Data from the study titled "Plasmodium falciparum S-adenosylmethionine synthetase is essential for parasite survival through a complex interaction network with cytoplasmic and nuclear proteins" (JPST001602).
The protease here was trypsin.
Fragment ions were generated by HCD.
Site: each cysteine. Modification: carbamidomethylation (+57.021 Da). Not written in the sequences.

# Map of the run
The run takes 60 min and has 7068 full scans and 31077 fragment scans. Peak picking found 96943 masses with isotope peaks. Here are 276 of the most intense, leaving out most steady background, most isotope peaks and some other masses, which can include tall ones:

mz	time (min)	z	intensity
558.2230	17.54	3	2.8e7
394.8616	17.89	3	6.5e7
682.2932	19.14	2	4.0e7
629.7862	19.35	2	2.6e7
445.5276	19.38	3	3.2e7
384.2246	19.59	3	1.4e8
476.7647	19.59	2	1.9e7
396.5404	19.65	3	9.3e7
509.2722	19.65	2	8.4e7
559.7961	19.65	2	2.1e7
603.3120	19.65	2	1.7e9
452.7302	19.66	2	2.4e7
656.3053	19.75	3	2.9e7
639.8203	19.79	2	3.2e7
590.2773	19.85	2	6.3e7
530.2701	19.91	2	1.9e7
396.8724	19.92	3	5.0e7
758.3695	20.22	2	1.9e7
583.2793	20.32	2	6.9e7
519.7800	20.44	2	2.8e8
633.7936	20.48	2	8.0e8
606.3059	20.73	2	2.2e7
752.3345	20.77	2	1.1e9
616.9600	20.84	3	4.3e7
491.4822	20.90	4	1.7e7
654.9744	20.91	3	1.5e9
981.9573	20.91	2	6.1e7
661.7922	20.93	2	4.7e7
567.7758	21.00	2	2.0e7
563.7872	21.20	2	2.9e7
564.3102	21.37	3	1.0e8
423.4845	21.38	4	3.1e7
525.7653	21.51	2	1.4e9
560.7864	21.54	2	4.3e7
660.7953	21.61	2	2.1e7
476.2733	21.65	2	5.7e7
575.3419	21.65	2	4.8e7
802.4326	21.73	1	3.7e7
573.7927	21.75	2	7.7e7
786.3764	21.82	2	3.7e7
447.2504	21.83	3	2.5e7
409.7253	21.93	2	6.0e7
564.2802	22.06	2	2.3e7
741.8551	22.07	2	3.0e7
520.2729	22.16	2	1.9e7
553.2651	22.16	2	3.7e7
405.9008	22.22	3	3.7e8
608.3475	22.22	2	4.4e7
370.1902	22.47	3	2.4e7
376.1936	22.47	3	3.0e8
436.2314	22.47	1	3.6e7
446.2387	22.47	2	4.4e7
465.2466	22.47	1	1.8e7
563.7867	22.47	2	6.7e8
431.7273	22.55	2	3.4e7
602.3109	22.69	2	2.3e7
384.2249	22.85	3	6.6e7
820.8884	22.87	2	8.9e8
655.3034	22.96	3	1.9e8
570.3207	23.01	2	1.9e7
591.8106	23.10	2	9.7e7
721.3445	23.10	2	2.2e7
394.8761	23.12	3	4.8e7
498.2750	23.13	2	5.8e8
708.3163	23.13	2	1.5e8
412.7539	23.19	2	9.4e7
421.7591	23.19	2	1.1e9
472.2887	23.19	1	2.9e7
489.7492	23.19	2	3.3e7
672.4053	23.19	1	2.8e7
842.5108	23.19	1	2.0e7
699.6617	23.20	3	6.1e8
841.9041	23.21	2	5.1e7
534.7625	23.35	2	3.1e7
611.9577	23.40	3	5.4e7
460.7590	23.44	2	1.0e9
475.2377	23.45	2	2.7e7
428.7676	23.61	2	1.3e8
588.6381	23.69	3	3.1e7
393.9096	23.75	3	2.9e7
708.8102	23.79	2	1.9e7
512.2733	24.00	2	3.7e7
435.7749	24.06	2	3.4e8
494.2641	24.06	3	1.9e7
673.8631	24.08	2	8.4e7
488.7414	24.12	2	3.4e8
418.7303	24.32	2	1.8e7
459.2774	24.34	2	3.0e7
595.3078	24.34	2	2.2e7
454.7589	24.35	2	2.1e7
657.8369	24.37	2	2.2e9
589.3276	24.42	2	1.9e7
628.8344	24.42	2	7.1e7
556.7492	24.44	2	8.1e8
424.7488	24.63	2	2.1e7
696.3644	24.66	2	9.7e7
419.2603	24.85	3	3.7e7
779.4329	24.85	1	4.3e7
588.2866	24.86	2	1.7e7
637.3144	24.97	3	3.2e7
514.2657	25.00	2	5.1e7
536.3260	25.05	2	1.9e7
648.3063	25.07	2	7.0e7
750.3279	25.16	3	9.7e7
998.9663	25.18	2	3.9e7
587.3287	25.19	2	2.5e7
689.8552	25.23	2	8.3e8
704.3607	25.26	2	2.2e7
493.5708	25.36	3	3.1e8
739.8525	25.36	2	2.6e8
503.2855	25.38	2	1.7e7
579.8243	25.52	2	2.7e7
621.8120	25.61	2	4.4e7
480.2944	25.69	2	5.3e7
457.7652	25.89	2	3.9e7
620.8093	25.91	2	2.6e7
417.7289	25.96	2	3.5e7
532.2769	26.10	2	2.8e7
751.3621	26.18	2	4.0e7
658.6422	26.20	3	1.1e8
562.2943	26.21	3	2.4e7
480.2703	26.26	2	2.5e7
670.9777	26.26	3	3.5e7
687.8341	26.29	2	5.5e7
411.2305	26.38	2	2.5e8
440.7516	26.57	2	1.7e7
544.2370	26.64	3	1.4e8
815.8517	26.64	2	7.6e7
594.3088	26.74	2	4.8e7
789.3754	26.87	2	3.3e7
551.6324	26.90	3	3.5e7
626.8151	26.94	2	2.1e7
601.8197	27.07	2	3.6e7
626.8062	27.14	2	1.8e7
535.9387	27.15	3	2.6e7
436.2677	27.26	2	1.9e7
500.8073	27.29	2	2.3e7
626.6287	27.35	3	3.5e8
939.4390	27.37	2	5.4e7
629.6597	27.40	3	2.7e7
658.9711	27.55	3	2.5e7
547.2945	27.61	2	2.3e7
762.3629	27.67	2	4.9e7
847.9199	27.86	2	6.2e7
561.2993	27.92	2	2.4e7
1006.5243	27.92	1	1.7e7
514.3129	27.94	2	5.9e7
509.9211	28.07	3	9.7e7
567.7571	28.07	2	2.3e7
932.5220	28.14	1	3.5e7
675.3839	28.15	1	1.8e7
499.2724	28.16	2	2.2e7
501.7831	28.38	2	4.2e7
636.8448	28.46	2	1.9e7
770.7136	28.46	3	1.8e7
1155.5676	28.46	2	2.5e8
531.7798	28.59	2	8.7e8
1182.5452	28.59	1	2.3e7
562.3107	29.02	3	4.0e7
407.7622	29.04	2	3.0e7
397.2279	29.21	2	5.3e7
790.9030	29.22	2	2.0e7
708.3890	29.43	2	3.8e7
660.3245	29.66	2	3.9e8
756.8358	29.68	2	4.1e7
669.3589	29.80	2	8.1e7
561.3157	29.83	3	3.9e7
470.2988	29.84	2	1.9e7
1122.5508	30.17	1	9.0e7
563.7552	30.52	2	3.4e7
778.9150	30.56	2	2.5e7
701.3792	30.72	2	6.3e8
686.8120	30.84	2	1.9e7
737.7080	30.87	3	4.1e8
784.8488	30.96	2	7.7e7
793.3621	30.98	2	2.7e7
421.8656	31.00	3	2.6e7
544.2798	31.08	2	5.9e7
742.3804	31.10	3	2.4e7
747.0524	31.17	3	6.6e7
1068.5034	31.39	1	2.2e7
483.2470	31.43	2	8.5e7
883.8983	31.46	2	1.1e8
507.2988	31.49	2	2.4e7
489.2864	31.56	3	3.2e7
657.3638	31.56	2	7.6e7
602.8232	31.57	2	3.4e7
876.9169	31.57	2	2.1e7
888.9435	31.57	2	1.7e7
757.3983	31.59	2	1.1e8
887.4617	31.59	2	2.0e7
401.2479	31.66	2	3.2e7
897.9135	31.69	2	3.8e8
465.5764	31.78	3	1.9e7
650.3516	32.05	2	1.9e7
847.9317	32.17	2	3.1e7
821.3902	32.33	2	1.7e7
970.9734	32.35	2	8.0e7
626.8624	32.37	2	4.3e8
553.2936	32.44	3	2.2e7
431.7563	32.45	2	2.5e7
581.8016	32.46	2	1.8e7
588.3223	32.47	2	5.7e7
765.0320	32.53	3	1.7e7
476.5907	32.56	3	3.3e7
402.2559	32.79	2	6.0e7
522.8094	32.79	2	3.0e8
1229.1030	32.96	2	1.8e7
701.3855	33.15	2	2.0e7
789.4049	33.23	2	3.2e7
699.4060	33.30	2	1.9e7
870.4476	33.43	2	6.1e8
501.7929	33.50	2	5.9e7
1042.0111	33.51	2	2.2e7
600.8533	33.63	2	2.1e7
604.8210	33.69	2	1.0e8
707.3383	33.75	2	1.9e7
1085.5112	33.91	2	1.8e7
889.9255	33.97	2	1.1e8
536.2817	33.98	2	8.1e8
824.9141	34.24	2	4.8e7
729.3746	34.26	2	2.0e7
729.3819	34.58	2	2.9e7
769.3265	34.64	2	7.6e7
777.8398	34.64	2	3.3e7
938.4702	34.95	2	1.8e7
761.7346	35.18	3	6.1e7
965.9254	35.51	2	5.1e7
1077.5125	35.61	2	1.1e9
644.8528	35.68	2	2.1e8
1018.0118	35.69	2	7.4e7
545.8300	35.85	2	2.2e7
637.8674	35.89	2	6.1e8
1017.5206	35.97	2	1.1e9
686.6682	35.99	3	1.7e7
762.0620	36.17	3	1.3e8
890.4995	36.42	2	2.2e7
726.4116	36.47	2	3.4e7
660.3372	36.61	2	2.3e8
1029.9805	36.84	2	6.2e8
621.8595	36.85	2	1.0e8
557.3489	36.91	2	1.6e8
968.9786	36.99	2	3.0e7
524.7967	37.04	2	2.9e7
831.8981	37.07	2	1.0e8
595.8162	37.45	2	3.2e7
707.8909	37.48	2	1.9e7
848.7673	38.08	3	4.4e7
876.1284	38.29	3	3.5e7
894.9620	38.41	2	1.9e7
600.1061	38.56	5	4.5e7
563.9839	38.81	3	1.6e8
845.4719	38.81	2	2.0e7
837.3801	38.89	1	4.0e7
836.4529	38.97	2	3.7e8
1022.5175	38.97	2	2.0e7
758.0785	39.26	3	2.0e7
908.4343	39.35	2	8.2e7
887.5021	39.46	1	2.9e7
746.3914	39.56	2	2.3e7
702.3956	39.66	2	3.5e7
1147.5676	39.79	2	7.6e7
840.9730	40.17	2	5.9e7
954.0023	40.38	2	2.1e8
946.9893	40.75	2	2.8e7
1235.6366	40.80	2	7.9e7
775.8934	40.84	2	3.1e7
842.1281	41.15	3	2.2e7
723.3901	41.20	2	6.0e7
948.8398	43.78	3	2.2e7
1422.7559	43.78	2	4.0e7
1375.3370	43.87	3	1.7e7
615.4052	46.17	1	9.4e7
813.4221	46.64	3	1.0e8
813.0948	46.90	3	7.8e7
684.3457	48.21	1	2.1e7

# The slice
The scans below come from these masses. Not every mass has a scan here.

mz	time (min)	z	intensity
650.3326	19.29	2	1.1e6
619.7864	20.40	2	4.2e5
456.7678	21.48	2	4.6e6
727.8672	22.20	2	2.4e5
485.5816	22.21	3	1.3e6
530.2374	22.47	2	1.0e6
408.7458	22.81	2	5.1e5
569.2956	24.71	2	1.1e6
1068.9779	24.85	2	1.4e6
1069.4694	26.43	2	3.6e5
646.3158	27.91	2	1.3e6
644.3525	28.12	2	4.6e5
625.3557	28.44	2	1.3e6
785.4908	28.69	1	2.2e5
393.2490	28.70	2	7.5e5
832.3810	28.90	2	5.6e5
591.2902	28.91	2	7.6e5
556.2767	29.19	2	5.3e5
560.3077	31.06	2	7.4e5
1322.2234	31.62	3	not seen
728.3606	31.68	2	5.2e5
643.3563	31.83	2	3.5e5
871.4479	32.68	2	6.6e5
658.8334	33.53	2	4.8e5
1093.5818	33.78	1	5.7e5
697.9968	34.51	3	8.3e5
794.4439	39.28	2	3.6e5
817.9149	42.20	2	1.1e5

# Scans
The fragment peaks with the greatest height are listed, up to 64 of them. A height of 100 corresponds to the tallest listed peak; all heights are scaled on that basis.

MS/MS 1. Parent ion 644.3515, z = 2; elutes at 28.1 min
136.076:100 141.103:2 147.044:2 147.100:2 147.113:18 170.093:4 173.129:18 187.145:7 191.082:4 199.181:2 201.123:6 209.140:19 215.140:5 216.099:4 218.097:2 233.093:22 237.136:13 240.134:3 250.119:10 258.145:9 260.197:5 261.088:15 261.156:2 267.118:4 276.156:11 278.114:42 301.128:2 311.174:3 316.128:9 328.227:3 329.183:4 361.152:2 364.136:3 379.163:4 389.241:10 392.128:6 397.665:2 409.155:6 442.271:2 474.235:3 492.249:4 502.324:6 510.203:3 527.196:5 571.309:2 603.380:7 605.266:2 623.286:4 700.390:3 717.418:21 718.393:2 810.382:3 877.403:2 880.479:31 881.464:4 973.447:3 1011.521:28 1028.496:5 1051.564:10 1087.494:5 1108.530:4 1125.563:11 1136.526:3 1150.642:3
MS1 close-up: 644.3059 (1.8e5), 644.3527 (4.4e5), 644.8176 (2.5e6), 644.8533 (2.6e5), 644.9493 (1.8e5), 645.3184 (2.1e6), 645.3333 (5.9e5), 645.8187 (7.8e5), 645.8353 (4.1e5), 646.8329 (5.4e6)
Fragment assignments: 147.113: y1, 260.197: y2, 718.393: y6, 881.464: y7, 1051.564: y9, 1150.642: y10, 237.136: b2, 1028.496: b9, 571.309: b10 2+, 700.390: y6-H2O, 209.140: a2, 136.076: imm(Y)
Best match: HVGIYTIEDIK (0.98)

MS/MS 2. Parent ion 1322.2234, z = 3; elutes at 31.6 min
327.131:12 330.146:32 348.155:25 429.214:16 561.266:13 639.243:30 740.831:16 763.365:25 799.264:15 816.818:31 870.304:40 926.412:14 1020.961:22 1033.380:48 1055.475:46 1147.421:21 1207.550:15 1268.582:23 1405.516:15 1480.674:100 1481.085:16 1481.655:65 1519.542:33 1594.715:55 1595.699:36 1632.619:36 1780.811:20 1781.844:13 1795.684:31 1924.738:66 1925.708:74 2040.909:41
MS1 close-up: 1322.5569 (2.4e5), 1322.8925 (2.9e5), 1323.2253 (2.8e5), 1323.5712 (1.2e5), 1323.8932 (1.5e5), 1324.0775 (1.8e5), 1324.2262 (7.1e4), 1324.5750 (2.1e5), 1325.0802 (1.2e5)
Fragment assignments: 763.365: y7, 926.412: y8, 1055.475: y9, 1268.582: y11, 1480.674: y13, 740.831: y13 2+, 1594.715: y14, 1780.811: y16, 2040.909: y18, 1020.961: y18 2+, 639.243: b5, 799.264: b6, 870.304: b7, 1033.380: b8, 1147.421: b9, 1405.516: b11, 1519.542: b12, 1632.619: b13, 816.818: b13 2+, 1795.684: b14, 1924.738: b15, 327.131: NPD internal, 330.146: PYS-H2O internal, 348.155: PYS internal, 561.266: PYSVN internal
Best match: HEDEQCAYNEENIYEPYSVNPDNVEYGEEMVAK (0.99)

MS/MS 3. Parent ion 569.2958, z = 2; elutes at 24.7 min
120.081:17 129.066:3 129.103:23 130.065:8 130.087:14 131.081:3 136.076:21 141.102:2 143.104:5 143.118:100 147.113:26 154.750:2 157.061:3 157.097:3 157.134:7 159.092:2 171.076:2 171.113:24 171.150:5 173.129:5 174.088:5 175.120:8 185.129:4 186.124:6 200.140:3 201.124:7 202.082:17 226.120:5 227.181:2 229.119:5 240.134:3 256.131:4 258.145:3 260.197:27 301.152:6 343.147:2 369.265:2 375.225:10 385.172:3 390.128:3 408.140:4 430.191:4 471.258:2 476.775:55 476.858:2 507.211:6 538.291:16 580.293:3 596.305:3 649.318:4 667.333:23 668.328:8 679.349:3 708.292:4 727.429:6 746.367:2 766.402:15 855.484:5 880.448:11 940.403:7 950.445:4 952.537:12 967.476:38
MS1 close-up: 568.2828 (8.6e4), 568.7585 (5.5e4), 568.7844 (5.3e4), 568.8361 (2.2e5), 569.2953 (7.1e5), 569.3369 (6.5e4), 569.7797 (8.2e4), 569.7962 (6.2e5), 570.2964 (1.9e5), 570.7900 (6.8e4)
Fragment assignments: 147.113: y1, 260.197: y2, 375.225: y3, 538.291: y4, 667.333: y5, 766.402: y6, 880.448: y7, 967.476: y8, 171.113: b2, 258.145: b3, 471.258: b5, 129.103: y1-H2O, 130.087: y1-NH3, 649.318: y5-H2O, 950.445: y8-NH3, 240.134: b3-H2O, 143.118: a2, 173.129: IS-CO internal, 174.088: SN-CO internal, 201.124: IS internal, 202.082: SN internal, 229.119: VE internal, 301.152: SNV internal, 390.128: EYD-H2O internal, 408.140: EYD internal, 507.211: VEYD internal, 136.076: imm(Y)
Best match: GISNVEYDLK (0.99)

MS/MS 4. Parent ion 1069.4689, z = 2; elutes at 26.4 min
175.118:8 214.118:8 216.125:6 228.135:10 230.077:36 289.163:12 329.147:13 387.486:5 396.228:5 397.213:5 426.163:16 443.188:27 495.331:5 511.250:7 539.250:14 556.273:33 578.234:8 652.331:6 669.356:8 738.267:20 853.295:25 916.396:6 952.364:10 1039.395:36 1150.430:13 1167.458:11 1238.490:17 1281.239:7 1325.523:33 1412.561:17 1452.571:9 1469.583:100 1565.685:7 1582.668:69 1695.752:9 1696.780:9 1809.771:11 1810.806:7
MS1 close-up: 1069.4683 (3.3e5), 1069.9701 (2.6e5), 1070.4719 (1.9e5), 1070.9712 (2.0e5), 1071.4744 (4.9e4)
Fragment assignments: 175.118: y1, 289.163: y2, 578.234: y4, 738.267: y5, 853.295: y6, 952.364: y7, 1039.395: y8, 1167.458: y9, 1238.490: y10, 1325.523: y11, 1412.561: y12, 1469.583: y13, 1582.668: y14, 1695.752: y15, 1809.771: y16, 230.077: b2, 329.147: b3, 443.188: b4, 556.273: b5, 669.356: b6, 1150.430: y9-NH3, 1452.571: y13-NH3, 426.163: b4-NH3, 539.250: b5-NH3, 652.331: b6-NH3, 214.118: VN internal, 228.135: NI internal
Best match: NN[Deamidated]VNILGSSAQSVDCCENR (0.80); else N[Deamidated]NVNILGSSAQSVDCCENR (0.15)

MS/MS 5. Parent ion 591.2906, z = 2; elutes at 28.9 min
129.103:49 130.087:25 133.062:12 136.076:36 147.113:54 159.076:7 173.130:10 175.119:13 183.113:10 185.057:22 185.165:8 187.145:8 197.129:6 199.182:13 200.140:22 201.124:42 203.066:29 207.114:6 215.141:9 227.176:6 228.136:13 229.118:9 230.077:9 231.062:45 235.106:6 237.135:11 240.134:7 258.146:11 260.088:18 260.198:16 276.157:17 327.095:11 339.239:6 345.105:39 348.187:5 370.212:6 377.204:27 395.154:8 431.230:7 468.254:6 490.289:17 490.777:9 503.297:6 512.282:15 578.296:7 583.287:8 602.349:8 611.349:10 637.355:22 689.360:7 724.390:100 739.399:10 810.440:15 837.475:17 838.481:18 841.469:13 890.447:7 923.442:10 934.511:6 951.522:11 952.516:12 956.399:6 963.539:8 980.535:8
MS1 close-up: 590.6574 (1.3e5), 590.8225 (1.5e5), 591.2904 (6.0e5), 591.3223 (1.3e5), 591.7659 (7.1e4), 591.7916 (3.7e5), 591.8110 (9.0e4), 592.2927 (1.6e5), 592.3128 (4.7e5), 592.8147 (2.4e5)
Fragment assignments: 147.113: y1, 276.157: y2, 377.204: y3, 490.289: y4, 637.355: y5, 724.390: y6, 837.475: y7, 951.522: y8, 231.062: b2, 345.105: b3, 129.103: y1-H2O, 130.087: y1-NH3, 258.146: y2-H2O, 327.095: b3-H2O, 203.066: a2, 173.130: IS-CO internal, 183.113: IS-H2O internal, 187.145: LT-CO internal, 197.129: LT-H2O internal, 200.140: NI-CO internal, 201.124: IS internal, 207.114: SF-CO internal, 215.141: LT internal, 228.136: NI internal, 230.077: DN internal, 235.106: SF internal, 838.481: y7 13C
Best match: DDNISFLTEK (0.99)

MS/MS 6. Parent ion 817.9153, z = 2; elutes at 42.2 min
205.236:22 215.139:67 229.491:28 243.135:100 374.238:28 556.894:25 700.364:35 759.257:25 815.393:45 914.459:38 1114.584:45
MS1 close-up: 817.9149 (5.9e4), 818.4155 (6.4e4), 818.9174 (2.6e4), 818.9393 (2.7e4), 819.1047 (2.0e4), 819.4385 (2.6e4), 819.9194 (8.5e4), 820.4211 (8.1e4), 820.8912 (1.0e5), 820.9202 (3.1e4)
Fragment assignments: 374.238: y4, 700.364: y6, 815.393: y7, 914.459: y8, 1114.584: y10, 243.135: b2, 215.139: a2
Best match: IEFMSIVDYYGGLK (0.90)

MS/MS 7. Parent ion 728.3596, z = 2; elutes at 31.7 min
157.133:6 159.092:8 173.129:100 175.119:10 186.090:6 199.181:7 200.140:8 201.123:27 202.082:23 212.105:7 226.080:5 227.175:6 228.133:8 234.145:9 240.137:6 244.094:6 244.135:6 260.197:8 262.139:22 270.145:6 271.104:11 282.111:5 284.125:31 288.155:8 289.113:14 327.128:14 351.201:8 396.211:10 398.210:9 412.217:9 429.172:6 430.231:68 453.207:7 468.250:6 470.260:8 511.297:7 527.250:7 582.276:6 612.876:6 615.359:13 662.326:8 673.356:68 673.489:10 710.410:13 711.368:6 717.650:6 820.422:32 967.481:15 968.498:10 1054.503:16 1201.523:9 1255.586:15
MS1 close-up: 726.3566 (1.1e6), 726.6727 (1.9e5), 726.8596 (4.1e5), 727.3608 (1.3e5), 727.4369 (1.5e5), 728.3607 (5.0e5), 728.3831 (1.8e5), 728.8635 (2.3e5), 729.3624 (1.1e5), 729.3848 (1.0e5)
Fragment assignments: 234.145: y2, 673.356: y6, 820.422: y7, 967.481: y8, 1054.503: y9, 1255.586: y11, 201.123: b2, 288.155: b3, 270.145: b3-H2O, 173.129: a2, 271.104: SNS-H2O internal, 289.113: SNS internal, 327.128: PND internal
Best match: SISNSFFPNDLSK (0.99)

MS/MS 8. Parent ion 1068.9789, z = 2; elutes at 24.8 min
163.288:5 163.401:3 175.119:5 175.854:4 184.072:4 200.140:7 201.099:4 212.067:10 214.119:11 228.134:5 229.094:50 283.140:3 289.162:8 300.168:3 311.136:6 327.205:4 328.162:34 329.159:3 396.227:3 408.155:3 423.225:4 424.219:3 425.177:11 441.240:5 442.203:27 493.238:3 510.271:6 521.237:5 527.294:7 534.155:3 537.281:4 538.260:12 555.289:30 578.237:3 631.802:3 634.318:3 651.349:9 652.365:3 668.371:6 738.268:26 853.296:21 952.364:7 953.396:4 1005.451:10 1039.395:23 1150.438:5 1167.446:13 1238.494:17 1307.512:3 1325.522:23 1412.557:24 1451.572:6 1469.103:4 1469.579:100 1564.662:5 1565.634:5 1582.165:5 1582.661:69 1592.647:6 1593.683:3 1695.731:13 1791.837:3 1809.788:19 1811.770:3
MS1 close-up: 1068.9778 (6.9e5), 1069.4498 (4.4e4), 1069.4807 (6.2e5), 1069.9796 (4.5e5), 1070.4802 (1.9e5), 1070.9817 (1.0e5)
Fragment assignments: 175.119: y1, 289.162: y2, 578.237: y4, 738.268: y5, 853.296: y6, 952.364: y7, 1039.395: y8, 1167.446: y9, 1238.494: y10, 1325.522: y11, 1412.557: y12, 1469.579: y13, 1582.661: y14, 1695.731: y15, 1809.788: y16, 229.094: b2, 328.162: b3, 442.203: b4, 555.289: b5, 668.371: b6, 1307.512: y11-H2O, 1451.572: y13-H2O, 1564.662: y14-H2O, 1565.634: y14-NH3, 212.067: b2-NH3, 311.136: b3-NH3, 425.177: b4-NH3, 537.281: b5-H2O, 538.260: b5-NH3, 651.349: b6-NH3, 201.099: a2, 300.168: a3, 527.294: a5, 200.140: NI-CO internal, 214.119: NV internal, 228.134: NI internal, 327.205: VNI internal
Best match: NNVNILGSSAQSVDCCENR (0.99)

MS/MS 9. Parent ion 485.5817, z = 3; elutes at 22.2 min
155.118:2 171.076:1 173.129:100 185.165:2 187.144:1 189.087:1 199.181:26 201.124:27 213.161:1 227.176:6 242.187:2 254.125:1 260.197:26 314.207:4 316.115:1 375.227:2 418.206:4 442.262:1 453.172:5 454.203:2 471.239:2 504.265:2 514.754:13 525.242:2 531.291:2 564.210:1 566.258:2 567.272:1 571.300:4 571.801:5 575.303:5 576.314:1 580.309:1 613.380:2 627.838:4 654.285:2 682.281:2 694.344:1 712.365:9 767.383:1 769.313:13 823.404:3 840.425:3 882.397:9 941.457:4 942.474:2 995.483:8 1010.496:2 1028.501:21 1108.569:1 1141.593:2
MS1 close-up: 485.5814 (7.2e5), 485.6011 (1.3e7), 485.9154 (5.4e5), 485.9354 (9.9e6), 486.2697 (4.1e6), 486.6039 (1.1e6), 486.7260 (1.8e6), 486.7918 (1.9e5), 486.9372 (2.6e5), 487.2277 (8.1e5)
Fragment assignments: 418.206: y3, 531.291: y4, 580.309: b5, 823.404: b7, 454.203: b8-NH3 2+, 187.144: a2
Best match: TIHIDQDTLENR (0.90)

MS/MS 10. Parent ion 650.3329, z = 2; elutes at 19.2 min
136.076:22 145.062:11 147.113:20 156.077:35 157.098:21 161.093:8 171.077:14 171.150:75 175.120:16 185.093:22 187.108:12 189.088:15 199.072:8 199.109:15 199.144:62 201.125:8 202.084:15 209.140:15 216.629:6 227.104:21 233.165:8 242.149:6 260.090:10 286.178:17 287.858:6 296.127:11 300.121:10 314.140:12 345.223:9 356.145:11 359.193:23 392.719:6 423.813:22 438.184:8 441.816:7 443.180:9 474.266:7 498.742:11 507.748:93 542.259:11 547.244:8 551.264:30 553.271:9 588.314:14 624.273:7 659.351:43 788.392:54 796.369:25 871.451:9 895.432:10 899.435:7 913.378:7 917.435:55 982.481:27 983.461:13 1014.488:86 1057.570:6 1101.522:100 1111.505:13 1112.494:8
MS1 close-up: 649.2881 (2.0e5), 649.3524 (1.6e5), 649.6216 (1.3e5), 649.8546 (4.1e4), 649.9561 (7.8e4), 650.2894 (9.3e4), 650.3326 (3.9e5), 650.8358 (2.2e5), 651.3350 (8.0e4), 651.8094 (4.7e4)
Fragment assignments: 175.120: y1, 345.223: y3, 474.266: y4, 588.314: y5, 659.351: y6, 788.392: y7, 917.435: y8, 1014.488: y9, 507.748: y9 2+, 1101.522: y10, 551.264: y10 2+, 199.144: b2, 286.178: b3, 899.435: y8-H2O, 498.742: y9-H2O 2+, 542.259: y10-H2O 2+, 171.150: a2, 157.098: SP-CO internal, 185.093: SP internal, 187.108: VS internal, 199.109: PE-CO internal, 227.104: PE internal, 356.145: PEE internal, 443.180: SPEE internal
Best match: VVSPEEANEAVR (0.99)

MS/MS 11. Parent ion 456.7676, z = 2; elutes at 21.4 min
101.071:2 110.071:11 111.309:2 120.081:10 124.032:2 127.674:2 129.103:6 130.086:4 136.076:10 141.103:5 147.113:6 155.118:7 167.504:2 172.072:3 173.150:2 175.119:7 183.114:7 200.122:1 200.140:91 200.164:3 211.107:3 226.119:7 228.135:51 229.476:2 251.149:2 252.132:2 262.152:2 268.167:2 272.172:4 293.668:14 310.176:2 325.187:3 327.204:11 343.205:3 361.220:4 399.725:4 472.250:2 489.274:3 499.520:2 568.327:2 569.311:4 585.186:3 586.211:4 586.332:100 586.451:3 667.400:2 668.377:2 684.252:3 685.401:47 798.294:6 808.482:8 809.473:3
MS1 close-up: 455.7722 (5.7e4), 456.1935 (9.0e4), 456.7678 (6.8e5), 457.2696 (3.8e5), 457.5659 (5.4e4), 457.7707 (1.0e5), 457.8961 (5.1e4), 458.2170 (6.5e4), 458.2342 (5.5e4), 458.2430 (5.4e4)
Fragment assignments: 175.119: y1, 262.152: y2, 361.220: y3, 489.274: y4, 586.332: y5, 293.668: y5 2+, 685.401: y6, 343.205: y6 2+, 228.135: b2, 327.204: b3, 472.250: y4-NH3, 568.327: y5-H2O, 569.311: y5-NH3, 668.377: y6-NH3, 211.107: b2-NH3, 310.176: b3-NH3, 200.140: a2, 226.119: PQ internal, 325.187: VPQ internal, 101.071: imm(Q)
Best match: NIVPQVSR (0.99)

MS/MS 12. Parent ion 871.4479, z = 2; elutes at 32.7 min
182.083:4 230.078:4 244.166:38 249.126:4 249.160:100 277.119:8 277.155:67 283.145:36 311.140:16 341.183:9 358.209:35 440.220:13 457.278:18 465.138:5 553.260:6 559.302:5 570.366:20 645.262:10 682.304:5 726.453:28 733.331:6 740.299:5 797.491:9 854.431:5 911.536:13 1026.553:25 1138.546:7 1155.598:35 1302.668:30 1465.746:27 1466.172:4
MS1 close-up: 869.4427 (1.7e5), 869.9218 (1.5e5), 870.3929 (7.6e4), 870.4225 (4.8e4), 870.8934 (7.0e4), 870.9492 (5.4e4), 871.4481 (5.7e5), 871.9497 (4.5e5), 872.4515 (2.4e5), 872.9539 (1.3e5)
Fragment assignments: 244.166: y2, 358.209: y3, 457.278: y4, 570.366: y5, 726.453: y7, 797.491: y8, 911.536: y9, 1026.553: y10, 1155.598: y11, 1302.668: y12, 1465.746: y13, 277.155: b2, 440.220: b3, 341.183: y3-NH3, 249.160: a2, 230.078: DN internal, 249.126: FE-CO internal, 277.119: FE internal, 283.145: YF-CO internal, 311.140: YF internal
Best match: YIYFEDNAGVIVNPK (0.99)

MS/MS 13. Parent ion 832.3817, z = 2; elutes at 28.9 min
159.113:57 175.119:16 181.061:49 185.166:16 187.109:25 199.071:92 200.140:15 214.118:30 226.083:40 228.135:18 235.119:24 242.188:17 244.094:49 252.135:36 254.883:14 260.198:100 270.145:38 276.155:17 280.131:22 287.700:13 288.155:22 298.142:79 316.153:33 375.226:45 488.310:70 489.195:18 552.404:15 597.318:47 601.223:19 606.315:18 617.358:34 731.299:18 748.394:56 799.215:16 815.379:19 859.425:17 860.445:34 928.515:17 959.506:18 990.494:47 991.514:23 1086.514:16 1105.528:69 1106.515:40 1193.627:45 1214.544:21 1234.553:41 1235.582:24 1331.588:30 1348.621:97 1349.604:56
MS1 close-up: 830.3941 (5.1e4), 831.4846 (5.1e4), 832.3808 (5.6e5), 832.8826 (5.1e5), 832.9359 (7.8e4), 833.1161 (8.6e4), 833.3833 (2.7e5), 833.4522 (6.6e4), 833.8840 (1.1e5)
Fragment assignments: 260.198: y2, 375.226: y3, 488.310: y4, 617.358: y5, 748.394: y6, 990.494: y8, 1105.528: y9, 1234.553: y10, 1348.621: y11, 316.153: b3, 242.188: y2-H2O, 859.425: y7-NH3, 1331.588: y11-NH3, 199.071: b2-H2O, 298.142: b3-H2O, 288.155: a3, 159.113: SV-CO internal, 187.109: SV internal, 214.118: VN internal, 226.083: NE-H2O internal, 244.094: NE internal
Best match: [Acetyl]-SSVNEDNQMELDLK (0.99)

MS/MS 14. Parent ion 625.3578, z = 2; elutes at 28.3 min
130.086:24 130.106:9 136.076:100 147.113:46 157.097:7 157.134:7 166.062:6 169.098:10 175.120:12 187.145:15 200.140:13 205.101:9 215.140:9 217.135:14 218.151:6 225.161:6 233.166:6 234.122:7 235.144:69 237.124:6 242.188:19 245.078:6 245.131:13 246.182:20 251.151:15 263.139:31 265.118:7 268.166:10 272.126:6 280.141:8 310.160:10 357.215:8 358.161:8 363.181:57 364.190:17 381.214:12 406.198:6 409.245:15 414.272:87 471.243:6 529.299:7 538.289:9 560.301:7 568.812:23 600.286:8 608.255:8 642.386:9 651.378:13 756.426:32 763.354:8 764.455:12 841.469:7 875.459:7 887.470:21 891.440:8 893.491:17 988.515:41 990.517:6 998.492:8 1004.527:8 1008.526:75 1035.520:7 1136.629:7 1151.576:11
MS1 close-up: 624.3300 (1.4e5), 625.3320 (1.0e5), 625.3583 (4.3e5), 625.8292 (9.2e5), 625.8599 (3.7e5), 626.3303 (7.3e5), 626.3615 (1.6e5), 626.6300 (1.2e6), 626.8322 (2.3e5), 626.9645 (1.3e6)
Fragment assignments: 147.113: y1, 246.182: y2, 409.245: y3, 538.289: y4, 651.378: y5, 764.455: y6, 893.491: y7, 1008.526: y8, 1136.629: y9, 568.812: y9 2+, 242.188: b2, 357.215: b3, 841.469: b7, 1004.527: b8, 130.086: y1-NH3, 990.517: y8-H2O, 560.301: y9-NH3 2+, 225.161: b2-NH3, 358.161: DEI internal, 406.198: LEY internal, 471.243: DEIL internal, 136.076: imm(Y)
Best match: LKDEILEYVK (0.99)

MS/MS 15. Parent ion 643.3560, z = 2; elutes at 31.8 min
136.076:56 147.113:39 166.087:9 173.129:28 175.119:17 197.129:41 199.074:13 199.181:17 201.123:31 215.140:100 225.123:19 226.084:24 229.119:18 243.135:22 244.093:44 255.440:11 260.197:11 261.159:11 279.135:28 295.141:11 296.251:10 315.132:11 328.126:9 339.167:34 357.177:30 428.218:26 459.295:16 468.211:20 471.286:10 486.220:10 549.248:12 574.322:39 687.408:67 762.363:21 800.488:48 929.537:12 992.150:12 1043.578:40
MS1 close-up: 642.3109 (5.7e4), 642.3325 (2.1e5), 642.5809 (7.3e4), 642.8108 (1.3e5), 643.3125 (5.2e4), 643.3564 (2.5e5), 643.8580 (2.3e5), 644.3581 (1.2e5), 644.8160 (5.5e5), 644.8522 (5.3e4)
Fragment assignments: 147.113: y1, 260.197: y2, 459.295: y4, 574.322: y5, 687.408: y6, 800.488: y7, 929.537: y8, 1043.578: y9, 243.135: b2, 357.177: b3, 486.220: b4, 225.123: b2-H2O, 339.167: b3-H2O, 468.211: b4-H2O, 215.140: a2, 201.123: ID-CO internal, 226.084: NE-H2O internal, 229.119: ID internal, 244.093: NE internal, 315.132: DQA internal, 428.218: IDQA internal
Best match: EINELIDQAIK (0.99)

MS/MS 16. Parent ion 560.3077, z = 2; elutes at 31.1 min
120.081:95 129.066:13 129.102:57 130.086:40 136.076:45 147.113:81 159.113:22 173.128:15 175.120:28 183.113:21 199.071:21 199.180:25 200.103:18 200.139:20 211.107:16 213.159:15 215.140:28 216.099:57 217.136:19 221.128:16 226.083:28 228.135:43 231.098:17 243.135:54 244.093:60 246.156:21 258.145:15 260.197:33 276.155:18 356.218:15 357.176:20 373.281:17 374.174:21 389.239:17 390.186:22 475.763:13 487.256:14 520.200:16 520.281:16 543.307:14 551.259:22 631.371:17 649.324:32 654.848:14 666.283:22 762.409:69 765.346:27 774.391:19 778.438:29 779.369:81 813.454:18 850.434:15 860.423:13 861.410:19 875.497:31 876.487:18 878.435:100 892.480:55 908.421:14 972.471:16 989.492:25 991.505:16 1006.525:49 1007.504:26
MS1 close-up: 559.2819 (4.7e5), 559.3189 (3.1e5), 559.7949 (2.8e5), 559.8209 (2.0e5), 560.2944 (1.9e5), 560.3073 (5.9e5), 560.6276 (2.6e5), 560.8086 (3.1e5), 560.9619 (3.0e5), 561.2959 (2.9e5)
Fragment assignments: 147.113: y1, 260.197: y2, 373.281: y3, 631.371: y5, 778.438: y6, 892.480: y7, 1006.525: y8, 228.135: b2, 860.423: b7, 129.102: y1-H2O, 130.086: y1-NH3, 989.492: y8-NH3, 211.107: b2-NH3, 200.139: a2, 356.218: EIL internal, 120.081: imm(F)
Best match: INNFEEILK (0.99)

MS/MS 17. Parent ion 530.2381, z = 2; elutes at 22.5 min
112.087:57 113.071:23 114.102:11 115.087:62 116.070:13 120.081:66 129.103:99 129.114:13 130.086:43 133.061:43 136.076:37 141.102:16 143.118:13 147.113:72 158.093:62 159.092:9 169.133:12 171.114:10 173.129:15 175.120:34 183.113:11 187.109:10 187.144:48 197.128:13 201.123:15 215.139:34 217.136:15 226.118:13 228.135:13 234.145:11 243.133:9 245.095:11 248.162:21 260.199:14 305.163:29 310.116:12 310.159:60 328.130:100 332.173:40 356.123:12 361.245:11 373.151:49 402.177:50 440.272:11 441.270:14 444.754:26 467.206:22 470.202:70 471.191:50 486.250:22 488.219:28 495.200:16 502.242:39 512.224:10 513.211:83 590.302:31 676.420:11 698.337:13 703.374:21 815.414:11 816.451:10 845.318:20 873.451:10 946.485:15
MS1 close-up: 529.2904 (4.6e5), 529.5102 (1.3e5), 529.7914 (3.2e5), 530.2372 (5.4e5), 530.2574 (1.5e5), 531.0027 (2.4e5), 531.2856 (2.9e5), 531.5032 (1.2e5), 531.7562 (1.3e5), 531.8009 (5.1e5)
Fragment assignments: no ion series assigned
Best match: none found

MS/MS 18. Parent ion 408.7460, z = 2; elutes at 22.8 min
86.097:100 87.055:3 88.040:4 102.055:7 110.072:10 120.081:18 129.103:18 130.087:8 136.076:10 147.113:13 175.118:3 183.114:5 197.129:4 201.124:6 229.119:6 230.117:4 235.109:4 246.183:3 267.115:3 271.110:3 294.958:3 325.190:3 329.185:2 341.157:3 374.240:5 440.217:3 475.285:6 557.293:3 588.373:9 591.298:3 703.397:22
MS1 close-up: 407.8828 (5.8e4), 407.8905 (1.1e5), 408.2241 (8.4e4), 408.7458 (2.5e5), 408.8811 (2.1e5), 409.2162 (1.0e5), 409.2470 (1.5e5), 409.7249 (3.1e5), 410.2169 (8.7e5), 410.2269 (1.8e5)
Fragment assignments: 147.113: y1, 246.183: y2, 374.240: y3, 475.285: y4, 588.373: y5, 703.397: y6, 229.119: b2, 129.103: y1-H2O, 130.087: y1-NH3, 201.124: a2, 329.185: TQV internal, 86.097: imm(L/I), 88.040: imm(D)
Best match: IDLTQVK (0.95)

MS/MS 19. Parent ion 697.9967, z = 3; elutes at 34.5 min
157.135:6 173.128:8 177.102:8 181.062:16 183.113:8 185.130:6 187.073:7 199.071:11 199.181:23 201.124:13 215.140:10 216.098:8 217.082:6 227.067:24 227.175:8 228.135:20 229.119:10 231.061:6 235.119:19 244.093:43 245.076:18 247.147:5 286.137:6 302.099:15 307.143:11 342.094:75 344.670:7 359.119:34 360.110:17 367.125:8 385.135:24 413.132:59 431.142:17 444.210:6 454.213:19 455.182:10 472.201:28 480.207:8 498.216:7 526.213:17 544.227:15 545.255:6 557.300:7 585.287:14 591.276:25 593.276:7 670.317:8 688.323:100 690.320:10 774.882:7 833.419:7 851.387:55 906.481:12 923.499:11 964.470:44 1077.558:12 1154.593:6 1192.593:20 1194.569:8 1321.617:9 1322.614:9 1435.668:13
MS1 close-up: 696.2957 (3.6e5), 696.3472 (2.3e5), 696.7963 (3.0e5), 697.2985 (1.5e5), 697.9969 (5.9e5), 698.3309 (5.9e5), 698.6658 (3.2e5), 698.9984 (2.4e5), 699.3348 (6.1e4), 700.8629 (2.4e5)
Fragment assignments: 307.143: y2, 454.213: y3, 591.276: y4, 688.323: y5, 344.670: y5 2+, 851.387: y6, 964.470: y7, 1077.558: y8, 1192.593: y9, 1321.617: y10, 1435.668: y11, 774.882: y12 2+, 245.076: b2, 360.110: b3, 431.142: b4, 544.227: b5, 227.067: b2-H2O, 342.094: b3-H2O, 413.132: b4-H2O, 526.213: b5-H2O, 217.082: a2, 157.135: AL-CO internal, 185.130: AL internal, 187.073: DA internal, 199.181: LI-CO internal, 201.124: DI-CO internal, 216.098: NE-CO internal, 227.175: LI internal, 228.135: IN internal, 229.119: DI internal, 231.061: DD internal, 235.119: PH internal, 244.093: NE internal, 302.099: DDA internal, 359.119: NED internal, 545.255: YPHF internal, 1322.614: y10 13C
Best match: EDDALINEDIIYPHFCK (0.99)

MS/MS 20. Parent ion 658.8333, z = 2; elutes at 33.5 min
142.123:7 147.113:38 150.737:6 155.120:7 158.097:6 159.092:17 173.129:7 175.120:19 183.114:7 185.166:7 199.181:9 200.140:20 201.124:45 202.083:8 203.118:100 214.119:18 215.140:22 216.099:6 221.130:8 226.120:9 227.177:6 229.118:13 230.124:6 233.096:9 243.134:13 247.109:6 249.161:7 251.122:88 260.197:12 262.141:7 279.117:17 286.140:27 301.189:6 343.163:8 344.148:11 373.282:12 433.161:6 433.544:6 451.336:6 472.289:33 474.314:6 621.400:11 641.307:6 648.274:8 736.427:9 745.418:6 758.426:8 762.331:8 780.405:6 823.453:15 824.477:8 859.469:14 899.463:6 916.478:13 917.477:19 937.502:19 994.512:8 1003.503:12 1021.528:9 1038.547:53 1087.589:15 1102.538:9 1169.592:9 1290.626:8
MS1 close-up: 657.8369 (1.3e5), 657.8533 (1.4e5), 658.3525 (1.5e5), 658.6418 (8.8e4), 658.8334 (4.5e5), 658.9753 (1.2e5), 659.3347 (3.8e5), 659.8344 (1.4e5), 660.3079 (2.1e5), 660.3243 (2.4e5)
Fragment assignments: 147.113: y1, 260.197: y2, 373.282: y3, 621.400: y5, 736.427: y6, 823.453: y7, 937.502: y8, 1038.547: y9, 1169.592: y10, 279.117: b2, 1021.528: y9-NH3, 251.122: a2
Best match: FMTNSDFTLIK (0.99)

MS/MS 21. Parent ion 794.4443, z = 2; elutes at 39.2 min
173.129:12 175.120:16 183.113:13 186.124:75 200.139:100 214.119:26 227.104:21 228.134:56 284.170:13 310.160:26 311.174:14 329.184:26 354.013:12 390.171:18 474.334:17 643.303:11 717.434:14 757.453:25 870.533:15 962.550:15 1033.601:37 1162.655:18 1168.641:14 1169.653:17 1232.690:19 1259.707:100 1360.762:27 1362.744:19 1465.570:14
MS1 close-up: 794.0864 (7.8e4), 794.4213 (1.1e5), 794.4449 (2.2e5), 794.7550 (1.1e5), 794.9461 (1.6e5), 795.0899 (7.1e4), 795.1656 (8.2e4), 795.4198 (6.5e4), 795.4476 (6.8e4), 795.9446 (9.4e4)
Fragment assignments: 175.120: y1, 757.453: y6, 870.533: y7, 1033.601: y8, 1162.655: y9, 1259.707: y10, 1360.762: y11, 228.134: b2, 329.184: b3, 311.174: b3-H2O, 200.139: a2, 227.104: PE internal, 390.171: PEY internal
Best match: NITPEYINLELLR (0.99)

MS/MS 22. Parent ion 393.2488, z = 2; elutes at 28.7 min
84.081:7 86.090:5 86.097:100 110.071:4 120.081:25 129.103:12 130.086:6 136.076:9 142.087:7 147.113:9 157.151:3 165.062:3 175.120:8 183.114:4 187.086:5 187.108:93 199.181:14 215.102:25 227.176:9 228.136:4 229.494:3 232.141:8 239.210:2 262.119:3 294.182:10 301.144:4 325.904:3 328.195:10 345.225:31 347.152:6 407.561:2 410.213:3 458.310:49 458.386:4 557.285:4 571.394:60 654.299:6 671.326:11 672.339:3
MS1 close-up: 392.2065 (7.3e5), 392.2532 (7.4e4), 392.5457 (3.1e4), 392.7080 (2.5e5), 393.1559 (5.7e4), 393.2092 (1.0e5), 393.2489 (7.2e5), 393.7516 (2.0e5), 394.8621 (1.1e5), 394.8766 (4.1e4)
Fragment assignments: 175.120: y1, 232.141: y2, 345.225: y3, 458.310: y4, 571.394: y5, 215.102: b2, 328.195: y3-NH3, 187.108: a2, 199.181: IL-CO internal, 227.176: IL internal, 86.097: imm(L/I)
Best match: DVILLGR (0.98)

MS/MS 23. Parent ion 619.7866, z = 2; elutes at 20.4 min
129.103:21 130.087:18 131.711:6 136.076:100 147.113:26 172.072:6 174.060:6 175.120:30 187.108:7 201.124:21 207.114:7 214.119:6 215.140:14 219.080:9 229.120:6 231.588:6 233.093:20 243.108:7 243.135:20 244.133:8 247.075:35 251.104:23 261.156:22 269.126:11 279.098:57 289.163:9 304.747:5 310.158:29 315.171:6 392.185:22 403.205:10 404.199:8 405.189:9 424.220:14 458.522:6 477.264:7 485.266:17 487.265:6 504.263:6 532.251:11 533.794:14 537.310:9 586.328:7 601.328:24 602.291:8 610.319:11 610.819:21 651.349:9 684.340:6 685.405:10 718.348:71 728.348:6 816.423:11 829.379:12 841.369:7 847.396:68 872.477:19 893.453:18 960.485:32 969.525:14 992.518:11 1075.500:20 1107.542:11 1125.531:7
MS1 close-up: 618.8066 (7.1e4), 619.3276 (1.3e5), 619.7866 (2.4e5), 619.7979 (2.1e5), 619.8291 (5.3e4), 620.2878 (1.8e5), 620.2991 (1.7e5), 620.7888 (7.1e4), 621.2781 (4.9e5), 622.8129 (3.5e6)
Fragment assignments: 175.120: y1, 289.163: y2, 403.205: y3, 532.251: y4, 718.348: y6, 847.396: y7, 960.485: y8, 1075.500: y9, 279.098: b2, 392.185: b3, 829.379: y7-H2O, 602.291: b5-H2O, 251.104: a2, 187.108: VS internal, 201.124: DI-CO internal, 215.140: IE-CO internal, 229.120: DI internal, 243.135: IE internal, 136.076: imm(Y)
Best match: YDIEVSENNR (0.99)

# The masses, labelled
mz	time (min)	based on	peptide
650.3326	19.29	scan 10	VVSPEEANEAVR
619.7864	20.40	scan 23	YDIEVSENNR
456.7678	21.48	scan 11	NIVPQVSR
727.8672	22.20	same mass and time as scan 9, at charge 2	TIHIDQDTLENR
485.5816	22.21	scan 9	TIHIDQDTLENR
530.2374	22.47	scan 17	unlabelled
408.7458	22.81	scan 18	IDLTQVK
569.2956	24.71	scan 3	GISNVEYDLK
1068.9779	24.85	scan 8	NNVNILGSSAQSVDCCENR
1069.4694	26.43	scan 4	NN[Deamidated]VNILGSSAQSVDCCENR (site uncertain)
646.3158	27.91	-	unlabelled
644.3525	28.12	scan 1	HVGIYTIEDIK
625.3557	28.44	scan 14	LKDEILEYVK
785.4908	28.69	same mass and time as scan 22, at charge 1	DVILLGR
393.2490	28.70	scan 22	DVILLGR
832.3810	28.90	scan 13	[Acetyl]-SSVNEDNQMELDLK
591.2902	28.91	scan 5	DDNISFLTEK
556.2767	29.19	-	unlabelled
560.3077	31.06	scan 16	INNFEEILK
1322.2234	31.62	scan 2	HEDEQCAYNEENIYEPYSVNPDNVEYGEEMVAK
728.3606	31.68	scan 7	SISNSFFPNDLSK
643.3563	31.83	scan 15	EINELIDQAIK
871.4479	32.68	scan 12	YIYFEDNAGVIVNPK
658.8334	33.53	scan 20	FMTNSDFTLIK
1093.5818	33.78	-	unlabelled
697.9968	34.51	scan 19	EDDALINEDIIYPHFCK
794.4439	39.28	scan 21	NITPEYINLELLR
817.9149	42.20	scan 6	IEFMSIVDYYGGLK